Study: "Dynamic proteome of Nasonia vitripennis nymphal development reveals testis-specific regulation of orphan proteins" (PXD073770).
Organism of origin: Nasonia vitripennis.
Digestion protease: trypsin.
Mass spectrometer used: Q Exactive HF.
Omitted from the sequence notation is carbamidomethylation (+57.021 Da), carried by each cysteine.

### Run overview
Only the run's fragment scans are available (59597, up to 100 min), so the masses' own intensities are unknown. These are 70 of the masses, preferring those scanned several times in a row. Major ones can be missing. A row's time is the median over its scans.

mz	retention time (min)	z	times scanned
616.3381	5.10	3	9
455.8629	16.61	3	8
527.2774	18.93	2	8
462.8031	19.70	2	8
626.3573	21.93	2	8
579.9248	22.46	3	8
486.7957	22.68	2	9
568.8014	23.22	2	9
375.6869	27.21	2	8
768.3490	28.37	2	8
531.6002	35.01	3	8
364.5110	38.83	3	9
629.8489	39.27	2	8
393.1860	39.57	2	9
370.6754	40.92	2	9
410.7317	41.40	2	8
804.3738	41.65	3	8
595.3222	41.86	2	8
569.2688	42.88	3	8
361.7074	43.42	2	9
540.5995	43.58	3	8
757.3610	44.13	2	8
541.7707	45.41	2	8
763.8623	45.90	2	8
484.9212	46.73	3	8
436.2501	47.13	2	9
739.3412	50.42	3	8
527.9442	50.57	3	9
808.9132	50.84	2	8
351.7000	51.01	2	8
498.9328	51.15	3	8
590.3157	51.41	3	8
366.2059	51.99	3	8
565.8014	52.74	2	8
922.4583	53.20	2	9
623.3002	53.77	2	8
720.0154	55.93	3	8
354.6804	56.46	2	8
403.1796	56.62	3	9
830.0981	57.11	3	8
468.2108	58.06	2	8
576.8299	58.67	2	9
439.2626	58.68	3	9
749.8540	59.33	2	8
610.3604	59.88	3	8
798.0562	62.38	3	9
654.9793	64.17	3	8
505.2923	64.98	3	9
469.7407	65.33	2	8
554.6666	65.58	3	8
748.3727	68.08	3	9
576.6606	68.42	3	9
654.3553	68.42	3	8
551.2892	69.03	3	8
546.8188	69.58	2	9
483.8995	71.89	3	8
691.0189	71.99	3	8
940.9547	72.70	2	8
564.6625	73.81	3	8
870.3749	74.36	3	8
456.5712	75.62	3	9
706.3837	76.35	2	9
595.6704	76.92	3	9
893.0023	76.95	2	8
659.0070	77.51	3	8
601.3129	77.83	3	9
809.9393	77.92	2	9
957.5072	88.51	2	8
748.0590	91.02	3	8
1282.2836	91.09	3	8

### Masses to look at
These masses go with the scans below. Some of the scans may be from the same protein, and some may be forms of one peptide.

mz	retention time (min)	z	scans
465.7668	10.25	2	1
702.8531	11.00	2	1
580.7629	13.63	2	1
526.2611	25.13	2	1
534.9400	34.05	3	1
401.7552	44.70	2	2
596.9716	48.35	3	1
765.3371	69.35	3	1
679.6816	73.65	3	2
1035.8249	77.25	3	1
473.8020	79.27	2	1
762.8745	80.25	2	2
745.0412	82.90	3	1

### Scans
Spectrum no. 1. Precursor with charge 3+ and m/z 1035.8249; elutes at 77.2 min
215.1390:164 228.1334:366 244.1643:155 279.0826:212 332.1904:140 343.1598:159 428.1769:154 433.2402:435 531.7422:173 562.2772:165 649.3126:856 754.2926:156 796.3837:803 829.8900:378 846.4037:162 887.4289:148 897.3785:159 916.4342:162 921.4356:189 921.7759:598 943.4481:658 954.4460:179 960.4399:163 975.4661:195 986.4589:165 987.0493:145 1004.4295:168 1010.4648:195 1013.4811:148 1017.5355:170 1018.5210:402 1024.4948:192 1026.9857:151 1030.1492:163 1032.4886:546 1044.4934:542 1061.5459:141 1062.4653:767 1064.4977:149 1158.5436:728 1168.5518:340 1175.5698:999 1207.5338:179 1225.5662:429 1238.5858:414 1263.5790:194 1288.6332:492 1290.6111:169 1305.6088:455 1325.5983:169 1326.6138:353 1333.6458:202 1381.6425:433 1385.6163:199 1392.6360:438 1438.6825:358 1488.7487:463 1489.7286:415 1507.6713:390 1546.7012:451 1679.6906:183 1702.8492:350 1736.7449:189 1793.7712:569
Ion assignments: y7 (846.4037), y8 (975.4661), y9 (1062.4653), y9^2+ (531.7422), y10 (1175.5698), y11 (1288.6332), y13 (1488.7487), y22^2+ (1225.5662), y25^2+ (1381.6425), y25^3+ (921.4356), b2 (228.1334), b3 (343.1598), y10-NH3 (1158.5436), internal DPSQ (428.1769), y25^3+ iso1 (921.7759)
Assignment: LNDPSQDDDDSTVTISLIISEDENGQKR isolated at M+1
P(correct): 90%
Source protein: C2H2-type domain-containing protein (100679365, A0A7M7GCC8)

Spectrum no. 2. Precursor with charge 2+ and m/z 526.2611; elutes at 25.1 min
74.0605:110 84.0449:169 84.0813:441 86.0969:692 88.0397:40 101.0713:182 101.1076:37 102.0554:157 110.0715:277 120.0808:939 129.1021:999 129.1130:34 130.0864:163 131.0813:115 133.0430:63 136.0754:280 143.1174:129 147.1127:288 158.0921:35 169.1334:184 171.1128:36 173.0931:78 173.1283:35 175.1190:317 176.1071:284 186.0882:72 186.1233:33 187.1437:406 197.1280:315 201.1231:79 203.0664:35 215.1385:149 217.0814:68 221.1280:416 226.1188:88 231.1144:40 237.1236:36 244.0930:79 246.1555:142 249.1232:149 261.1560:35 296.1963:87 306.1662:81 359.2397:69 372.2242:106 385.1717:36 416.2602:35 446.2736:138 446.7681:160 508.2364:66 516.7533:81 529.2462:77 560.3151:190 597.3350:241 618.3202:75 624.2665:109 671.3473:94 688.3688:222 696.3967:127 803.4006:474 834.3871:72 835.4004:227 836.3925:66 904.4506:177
Ion assignments: y1 (175.1190), y2 (246.1555), y3 (359.2397), y4 (446.2736), y5 (560.3151), y6 (688.3688), y7 (803.4006), y8 (904.4506), b2 (249.1232), y1-NH3 (158.0921), y6-NH3 (671.3473), b2-H2O (231.1144), a2 (221.1280), Imm-T (74.0605), Imm-Q-NH3 (84.0449), Imm-L/I (86.0969), Imm-D (88.0397), Imm-Q (101.0713), Imm-F (120.0808), Imm-R (129.1130)
Assignment: FTDQNSLAR
P(correct): 99%
Source protein: C2H2-type domain-containing protein (100679365, A0A7M7GCC8)

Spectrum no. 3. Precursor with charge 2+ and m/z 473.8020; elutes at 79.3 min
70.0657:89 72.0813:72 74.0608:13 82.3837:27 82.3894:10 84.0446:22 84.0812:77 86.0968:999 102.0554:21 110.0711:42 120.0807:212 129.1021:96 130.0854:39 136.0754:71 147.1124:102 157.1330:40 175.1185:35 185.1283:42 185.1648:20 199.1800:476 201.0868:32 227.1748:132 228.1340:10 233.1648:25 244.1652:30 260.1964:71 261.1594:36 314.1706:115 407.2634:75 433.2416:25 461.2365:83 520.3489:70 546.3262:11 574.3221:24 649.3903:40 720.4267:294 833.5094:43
Ion assignments: y1 (147.1124), y2 (260.1964), y3 (407.2634), y4 (520.3489), y5 (649.3903), y6 (720.4267), y7 (833.5094), b2 (227.1748), y1-H2O (129.1021), y1-NH3 (130.0854), a2 (199.1800), internal LA-CO (157.1330), internal LA (185.1283), internal AE (201.0868), internal IF-CO (233.1648), internal IF (261.1594), internal LAE (314.1706), internal AEIF (461.2365), Imm-E-H2O (84.0446), Imm-K-NH3 (84.0812), Imm-L/I (86.0968), Imm-E (102.0554), Imm-F (120.0807)
Assignment: LLAEIFLK
P(correct): 99%
Source protein: Transcriptional regulator ATRX homolog (A0A7M7QRZ7)

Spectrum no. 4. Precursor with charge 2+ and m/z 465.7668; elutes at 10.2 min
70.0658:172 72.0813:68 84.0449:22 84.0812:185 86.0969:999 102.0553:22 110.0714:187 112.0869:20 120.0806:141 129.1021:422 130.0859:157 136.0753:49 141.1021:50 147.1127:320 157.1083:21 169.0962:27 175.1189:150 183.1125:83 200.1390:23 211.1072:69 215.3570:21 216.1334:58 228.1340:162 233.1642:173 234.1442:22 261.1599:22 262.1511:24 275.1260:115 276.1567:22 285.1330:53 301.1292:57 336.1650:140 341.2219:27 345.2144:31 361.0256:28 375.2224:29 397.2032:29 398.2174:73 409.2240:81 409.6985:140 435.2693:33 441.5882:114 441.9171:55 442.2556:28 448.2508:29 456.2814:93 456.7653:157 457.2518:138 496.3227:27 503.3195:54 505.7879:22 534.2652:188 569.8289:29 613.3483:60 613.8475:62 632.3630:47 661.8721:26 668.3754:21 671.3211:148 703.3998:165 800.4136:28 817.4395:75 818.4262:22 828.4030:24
Ion assignments: y1 (147.1127), y2 (276.1567), y3 (375.2224), y4 (503.3195), y5 (632.3630), y6 (703.3998), y7 (817.4395), y7^2+ (409.2240), b2 (228.1340), y1-H2O (129.1021), y1-NH3 (130.0859), y7-NH3 (800.4136), b2-NH3 (211.1072), a2 (200.1390), precursor-H2O^2+ (456.7653), precursor-NH3^2+ (457.2518), Imm-V (72.0813), Imm-E-H2O (84.0449), Imm-K-NH3 (84.0812), Imm-L/I (86.0969), Imm-E (102.0553)
Assignment: LNAEKVEK
P(correct): 99%
Source protein: Transcriptional regulator ATRX homolog (A0A7M7QRZ7)

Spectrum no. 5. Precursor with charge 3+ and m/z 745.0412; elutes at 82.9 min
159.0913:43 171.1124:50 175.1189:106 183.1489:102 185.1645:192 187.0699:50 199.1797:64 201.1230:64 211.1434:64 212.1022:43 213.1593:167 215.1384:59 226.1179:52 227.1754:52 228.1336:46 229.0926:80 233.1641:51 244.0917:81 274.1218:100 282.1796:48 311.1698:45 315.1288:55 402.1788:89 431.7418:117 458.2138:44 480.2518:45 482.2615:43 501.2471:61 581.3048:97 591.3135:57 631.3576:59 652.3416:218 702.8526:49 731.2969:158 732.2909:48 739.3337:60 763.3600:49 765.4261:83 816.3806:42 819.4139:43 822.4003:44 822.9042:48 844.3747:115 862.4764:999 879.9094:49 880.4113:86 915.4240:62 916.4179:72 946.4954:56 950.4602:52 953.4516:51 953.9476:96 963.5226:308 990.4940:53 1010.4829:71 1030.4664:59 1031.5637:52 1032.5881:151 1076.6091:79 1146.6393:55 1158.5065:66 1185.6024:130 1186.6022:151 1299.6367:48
Ion assignments: y1 (175.1189), y10 (1185.6024), y14^2+ (822.9042), y15^2+ (880.4113), y16^2+ (953.9476), y17^2+ (1010.4829), b2 (213.1593), a2 (185.1645), Imm-W (159.0913), y10 iso1 (1186.6022)
Assignment: VIIFDASWN[Deamidated]PSHDVQSIFR isolated at M+1
P(correct): 45%
Lower-ranked matches: VIIFDASWNPSHDVQSIFR isolated at M+2 (35%)
Source protein: Transcriptional regulator ATRX homolog (A0A7M7QRZ7), if the peptide is right

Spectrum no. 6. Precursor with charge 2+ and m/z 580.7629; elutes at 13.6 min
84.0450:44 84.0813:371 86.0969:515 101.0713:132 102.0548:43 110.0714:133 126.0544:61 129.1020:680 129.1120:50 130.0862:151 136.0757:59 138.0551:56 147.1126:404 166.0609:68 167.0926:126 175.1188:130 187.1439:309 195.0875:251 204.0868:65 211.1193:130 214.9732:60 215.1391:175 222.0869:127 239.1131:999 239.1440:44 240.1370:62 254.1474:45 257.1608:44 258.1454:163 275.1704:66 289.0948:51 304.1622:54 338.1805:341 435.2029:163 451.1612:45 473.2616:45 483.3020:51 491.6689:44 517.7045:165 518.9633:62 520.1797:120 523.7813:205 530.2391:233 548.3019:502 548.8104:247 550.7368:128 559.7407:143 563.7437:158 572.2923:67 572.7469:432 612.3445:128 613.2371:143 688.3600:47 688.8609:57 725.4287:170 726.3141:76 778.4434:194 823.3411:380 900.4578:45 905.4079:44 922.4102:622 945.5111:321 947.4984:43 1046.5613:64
Ion assignments: y1 (147.1126), y2 (275.1704), y3 (435.2029), y6 (823.3411), y7 (922.4102), y8^2+ (530.2391), b2 (239.1131), b3 (338.1805), b5 (613.2371), b6 (726.3141), y1-H2O (129.1020), y1-NH3 (130.0862), y2-H2O (257.1608), y2-NH3 (258.1454), a2 (211.1193), internal CQ (289.0948), Imm-Q-NH3 (84.0450), Imm-K-NH3 (84.0813), Imm-L/I (86.0969), Imm-Q (101.0713), Imm-H (110.0714)
Assignment: THVCDICQK
P(correct): 99%
Source protein: C2H2-type domain-containing protein (100679365, A0A7M7GCC8)

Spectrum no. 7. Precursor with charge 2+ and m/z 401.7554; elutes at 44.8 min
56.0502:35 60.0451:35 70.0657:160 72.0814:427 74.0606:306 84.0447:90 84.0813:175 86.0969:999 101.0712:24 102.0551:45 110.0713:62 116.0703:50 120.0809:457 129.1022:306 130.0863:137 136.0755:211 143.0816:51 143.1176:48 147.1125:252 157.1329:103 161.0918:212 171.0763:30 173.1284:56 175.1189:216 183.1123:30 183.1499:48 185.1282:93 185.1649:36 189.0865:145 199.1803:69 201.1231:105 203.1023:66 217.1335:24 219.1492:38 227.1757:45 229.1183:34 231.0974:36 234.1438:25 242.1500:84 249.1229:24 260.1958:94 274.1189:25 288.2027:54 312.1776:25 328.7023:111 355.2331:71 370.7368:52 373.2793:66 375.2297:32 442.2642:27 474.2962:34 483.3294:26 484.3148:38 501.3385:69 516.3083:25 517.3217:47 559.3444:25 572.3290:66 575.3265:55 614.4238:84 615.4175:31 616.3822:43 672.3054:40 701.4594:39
Ion assignments: y1 (147.1125), y2 (260.1958), y3 (373.2793), y4 (501.3385), y5 (614.4238), y6 (701.4594), b2 (189.0865), y1-H2O (129.1022), y1-NH3 (130.0863), y4-H2O (483.3294), y4-NH3 (484.3148), b2-H2O (171.0763), a1 (74.0606), a2 (161.0918), internal LQL (355.2331), internal SLQL (442.2642), Imm-S (60.0451), Imm-Q-NH3 (84.0447), Imm-K-NH3 (84.0813), Imm-L/I (86.0969), Imm-Q (101.0712)
Assignment: TSLQLLK
P(correct): 99%
Source protein: C2H2-type domain-containing protein (100679365, A0A7M7GCC8)

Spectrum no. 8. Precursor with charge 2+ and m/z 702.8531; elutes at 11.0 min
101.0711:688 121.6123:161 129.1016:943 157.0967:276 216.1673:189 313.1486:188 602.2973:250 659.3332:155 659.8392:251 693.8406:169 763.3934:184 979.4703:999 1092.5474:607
Ion assignments: y7 (763.3934), y9 (979.4703), y10 (1092.5474), y12^2+ (659.3332), b3 (313.1486), y1-H2O (129.1016), y11-NH3^2+ (602.2973), a2 (157.0967), precursor-H2O^2+ (693.8406), Imm-Q (101.0711)
Assignment: SPQLSETSNGKEK
P(correct): 90%
Source protein: Transcriptional regulator ATRX homolog (A0A7M7QRZ7)

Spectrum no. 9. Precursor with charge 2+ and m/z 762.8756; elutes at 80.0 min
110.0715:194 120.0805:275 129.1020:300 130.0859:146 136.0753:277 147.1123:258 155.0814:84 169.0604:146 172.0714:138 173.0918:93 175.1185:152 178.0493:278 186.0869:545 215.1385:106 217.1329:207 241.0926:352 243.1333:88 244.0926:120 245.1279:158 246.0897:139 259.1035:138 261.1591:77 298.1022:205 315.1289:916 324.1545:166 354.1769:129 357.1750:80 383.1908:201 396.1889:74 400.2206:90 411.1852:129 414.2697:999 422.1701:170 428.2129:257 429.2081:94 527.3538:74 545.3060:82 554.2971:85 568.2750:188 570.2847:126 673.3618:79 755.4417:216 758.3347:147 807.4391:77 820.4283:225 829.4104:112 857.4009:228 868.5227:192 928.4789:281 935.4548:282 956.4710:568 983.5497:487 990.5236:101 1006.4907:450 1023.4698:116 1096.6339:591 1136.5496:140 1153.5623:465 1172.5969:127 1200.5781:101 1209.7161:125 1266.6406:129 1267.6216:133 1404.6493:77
Ion assignments: y1 (175.1185), y4 (545.3060), y5 (673.3618), y6 (820.4283), y7 (935.4548), y8 (1006.4907), y9 (1153.5623), y10 (1266.6406), b2 (172.0714), b3 (259.1035), y9-H2O^2+ (568.2750), b3-H2O (241.0926), b4-H2O (354.1769), Imm-F (120.0805)
Assignment: NGSLFADFQELQR
P(correct): 99%
Source protein: Transcriptional regulator ATRX homolog (A0A7M7QRZ7)

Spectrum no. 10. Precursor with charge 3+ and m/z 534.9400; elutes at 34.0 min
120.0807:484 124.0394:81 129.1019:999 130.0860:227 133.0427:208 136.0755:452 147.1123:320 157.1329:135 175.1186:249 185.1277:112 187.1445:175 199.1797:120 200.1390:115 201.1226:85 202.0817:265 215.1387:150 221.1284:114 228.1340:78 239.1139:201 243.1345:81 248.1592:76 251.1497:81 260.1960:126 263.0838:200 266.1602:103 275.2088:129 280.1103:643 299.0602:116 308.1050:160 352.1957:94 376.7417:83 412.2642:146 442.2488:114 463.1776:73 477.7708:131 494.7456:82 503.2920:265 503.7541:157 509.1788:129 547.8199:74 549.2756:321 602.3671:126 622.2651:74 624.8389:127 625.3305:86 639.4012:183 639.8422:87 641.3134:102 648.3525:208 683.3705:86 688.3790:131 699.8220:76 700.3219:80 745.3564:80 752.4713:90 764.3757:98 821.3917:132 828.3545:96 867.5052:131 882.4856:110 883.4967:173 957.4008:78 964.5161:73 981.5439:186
Ion assignments: y1 (147.1123), y2 (275.2088), y3 (412.2642), y5 (639.4012), y6 (752.4713), y6^2+ (376.7417), y7 (867.5052), y8 (981.5439), y9^2+ (547.8199), y11^2+ (648.3525), b2 (308.1050), b4 (509.1788), b5 (622.2651), y1-H2O (129.1019), y1-NH3 (130.0860), y8-NH3 (964.5161), y11-NH3^2+ (639.8422), a1 (133.0427), a2 (280.1103), Imm-F (120.0807)
Assignment: CFSNINDLNIHKK
P(correct): 99%
Source protein: C2H2-type domain-containing protein (100679365, A0A7M7GCC8)

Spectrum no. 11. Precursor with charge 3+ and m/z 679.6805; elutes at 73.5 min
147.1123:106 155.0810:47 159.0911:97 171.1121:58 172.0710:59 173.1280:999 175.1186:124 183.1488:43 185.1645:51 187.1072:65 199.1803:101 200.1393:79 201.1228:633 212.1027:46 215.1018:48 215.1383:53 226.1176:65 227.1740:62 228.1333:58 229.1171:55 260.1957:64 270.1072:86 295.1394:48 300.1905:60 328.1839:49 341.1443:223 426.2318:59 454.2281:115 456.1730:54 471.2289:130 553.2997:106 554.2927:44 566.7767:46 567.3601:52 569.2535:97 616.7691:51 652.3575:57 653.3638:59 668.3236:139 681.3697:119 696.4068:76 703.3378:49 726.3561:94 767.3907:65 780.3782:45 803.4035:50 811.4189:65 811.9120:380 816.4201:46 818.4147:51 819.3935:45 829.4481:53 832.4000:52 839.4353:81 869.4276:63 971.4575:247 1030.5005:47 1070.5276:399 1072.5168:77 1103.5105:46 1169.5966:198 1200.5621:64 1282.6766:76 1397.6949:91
Ion assignments: y1 (147.1123), y2 (260.1957), y5 (567.3601), y6 (696.4068), y8 (971.4575), y9 (1070.5276), y10 (1169.5966), y11 (1282.6766), y12 (1397.6949), y15^2+ (811.9120), y16^2+ (869.4276), b2 (201.1228), b3 (300.1905), y13-NH3^2+ (726.3561), y15-NH3^2+ (803.4035), a2 (173.1280), internal PG (155.0810), internal VD-CO (187.1072), internal LL-CO (199.1803), internal VD (215.1018), internal PGA (226.1176), internal LL (227.1740), internal DL (229.1171), internal DPG (270.1072), internal LVD (328.1839), internal DPGA (341.1443), internal PGADL (454.2281), internal PGADLV (553.2997)
Assignment: SLVDPGADLVVCDEGHLLK
P(correct): 99%
Source protein: Transcriptional regulator ATRX homolog (A0A7M7QRZ7)

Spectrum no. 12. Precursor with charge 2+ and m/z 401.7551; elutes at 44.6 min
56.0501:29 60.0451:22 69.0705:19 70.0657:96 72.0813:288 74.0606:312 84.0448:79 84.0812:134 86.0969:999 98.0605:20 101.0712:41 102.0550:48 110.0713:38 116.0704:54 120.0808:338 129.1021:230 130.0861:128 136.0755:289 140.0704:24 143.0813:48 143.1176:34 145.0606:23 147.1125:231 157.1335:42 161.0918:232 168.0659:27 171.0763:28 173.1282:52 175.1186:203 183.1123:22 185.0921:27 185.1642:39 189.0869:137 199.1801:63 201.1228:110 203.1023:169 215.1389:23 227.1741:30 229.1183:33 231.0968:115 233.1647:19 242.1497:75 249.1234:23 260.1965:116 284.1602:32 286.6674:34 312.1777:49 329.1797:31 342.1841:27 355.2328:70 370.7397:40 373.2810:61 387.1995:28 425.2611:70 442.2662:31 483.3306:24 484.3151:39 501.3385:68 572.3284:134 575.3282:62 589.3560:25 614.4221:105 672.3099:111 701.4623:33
Same precursor as scan 7 and at about the same time. The peaks in common include that scan's b2, y1, y2, y3, y4 and y5.
Ion assignments: y1 (147.1125), y2 (260.1965), y3 (373.2810), y4 (501.3385), y5 (614.4221), b2 (189.0869), y1-H2O (129.1021), y1-NH3 (130.0861), y4-H2O (483.3306), y4-NH3 (484.3151), b2-H2O (171.0763), b3-H2O (284.1602), a1 (74.0606), a2 (161.0918), internal SL-CO (173.1282), internal SL-H2O (183.1123), internal LL-CO (199.1801), internal SL (201.1228), internal LL (227.1741), internal LQ (242.1497), internal SLQ (329.1797), internal LQL (355.2328), internal SLQL (442.2662), Imm-S (60.0451), Imm-Q-NH3 (84.0448), Imm-K-NH3 (84.0812), Imm-L/I (86.0969), Imm-Q (101.0712)
Assignment: TSLQLLK
P(correct): 99%
Source protein: C2H2-type domain-containing protein (100679365, A0A7M7GCC8)

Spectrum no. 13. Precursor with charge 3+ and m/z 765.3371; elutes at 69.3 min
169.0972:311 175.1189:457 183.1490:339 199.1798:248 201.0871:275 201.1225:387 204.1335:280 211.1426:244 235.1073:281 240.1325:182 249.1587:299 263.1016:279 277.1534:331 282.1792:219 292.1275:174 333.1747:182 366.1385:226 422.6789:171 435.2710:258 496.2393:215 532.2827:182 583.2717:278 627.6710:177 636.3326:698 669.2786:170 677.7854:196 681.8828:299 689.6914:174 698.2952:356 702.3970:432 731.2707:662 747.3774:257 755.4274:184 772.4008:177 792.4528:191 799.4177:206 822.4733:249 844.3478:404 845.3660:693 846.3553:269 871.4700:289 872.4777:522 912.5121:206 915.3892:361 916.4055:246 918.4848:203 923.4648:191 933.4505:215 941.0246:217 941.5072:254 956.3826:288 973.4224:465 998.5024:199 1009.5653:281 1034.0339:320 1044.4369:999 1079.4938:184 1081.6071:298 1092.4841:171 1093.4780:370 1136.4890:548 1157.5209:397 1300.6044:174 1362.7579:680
Ion assignments: y2 (204.1335), y3 (333.1747), y4 (496.2393), y5 (583.2717), y6 (698.2952), y7 (845.3660), y8 (973.4224), y9 (1136.4890), b6 (731.2707), b6^2+ (366.1385), b7 (844.3478), b7^2+ (422.6789), b8 (915.3892), b9 (1044.4369), b10 (1157.5209), y8-NH3 (956.3826)
Assignment: HYSNNDLAELYQFDSYEGK isolated at M+1
P(correct): 99%
Source protein: Transcriptional regulator ATRX homolog (A0A7M7QRZ7)

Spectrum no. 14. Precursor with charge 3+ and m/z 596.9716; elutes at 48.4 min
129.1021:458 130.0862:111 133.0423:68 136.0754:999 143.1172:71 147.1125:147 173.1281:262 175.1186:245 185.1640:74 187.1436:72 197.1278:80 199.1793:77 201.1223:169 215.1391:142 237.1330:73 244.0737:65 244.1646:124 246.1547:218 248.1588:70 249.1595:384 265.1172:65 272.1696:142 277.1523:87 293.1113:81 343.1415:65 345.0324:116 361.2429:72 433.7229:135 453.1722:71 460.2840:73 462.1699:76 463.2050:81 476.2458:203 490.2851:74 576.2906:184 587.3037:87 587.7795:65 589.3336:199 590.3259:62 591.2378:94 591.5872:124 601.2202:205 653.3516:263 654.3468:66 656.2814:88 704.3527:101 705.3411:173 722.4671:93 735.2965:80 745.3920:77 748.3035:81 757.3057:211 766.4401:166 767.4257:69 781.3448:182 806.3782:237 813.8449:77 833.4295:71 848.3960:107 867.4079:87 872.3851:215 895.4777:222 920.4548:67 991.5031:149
Ion assignments: y1 (147.1125), y2 (248.1588), y3 (361.2429), y4 (490.2851), y5 (653.3516), y6 (766.4401), y7 (895.4777), b2 (237.1330), b7 (781.3448), y1-H2O (129.1021), y1-NH3 (130.0862), Imm-Y (136.0754)
Assignment: HVKDGDEIEIYELTK
P(correct): 99%
Source protein: Transcriptional regulator ATRX homolog (A0A7M7QRZ7)

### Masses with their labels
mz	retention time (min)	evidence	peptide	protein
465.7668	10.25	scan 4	LNAEKVEK	Transcriptional regulator ATRX homolog (A0A7M7QRZ7)
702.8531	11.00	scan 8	SPQLSETSNGKEK	Transcriptional regulator ATRX homolog (A0A7M7QRZ7)
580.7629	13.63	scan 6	THVCDICQK	C2H2-type domain-containing protein (A0A7M7GCC8)
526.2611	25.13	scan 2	FTDQNSLAR	C2H2-type domain-containing protein (A0A7M7GCC8)
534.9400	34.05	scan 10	CFSNINDLNIHKK	C2H2-type domain-containing protein (A0A7M7GCC8)
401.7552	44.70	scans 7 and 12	TSLQLLK	C2H2-type domain-containing protein (A0A7M7GCC8)
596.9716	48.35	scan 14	HVKDGDEIEIYELTK	Transcriptional regulator ATRX homolog (A0A7M7QRZ7)
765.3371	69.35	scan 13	HYSNNDLAELYQFDSYEGK isolated at M+1	Transcriptional regulator ATRX homolog (A0A7M7QRZ7)
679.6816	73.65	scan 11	SLVDPGADLVVCDEGHLLK	Transcriptional regulator ATRX homolog (A0A7M7QRZ7)
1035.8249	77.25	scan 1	LNDPSQDDDDSTVTISLIISEDENGQKR isolated at M+1	C2H2-type domain-containing protein (A0A7M7GCC8)
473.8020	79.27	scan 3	LLAEIFLK	Transcriptional regulator ATRX homolog (A0A7M7QRZ7)
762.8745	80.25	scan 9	NGSLFADFQELQR	Transcriptional regulator ATRX homolog (A0A7M7QRZ7)
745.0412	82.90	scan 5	VIIFDASWN[Deamidated]PSHDVQSIFR isolated at M+1 (only a guess)	Transcriptional regulator ATRX homolog (A0A7M7QRZ7), if the peptide is right

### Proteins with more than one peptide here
- Scans 1, 2, 6, 7, 10 and 12: 5 peptides of C2H2-type domain-containing protein (100679365, A0A7M7GCC8). These scans cover residues 384-411, 433-439, 465-473 and 542-563 of its 683 residues.
- Scans 3, 4, 8, 9, 11, 13 and 14: 7 peptides of Transcriptional regulator ATRX homolog (A0A7M7QRZ7). These scans cover residues 894-906, 1351-1365, 1414-1432, 1569-1581, 1591-1598, 1878-1896 and 1907-1914 of its 2147 residues. Scan 5 may belong here too.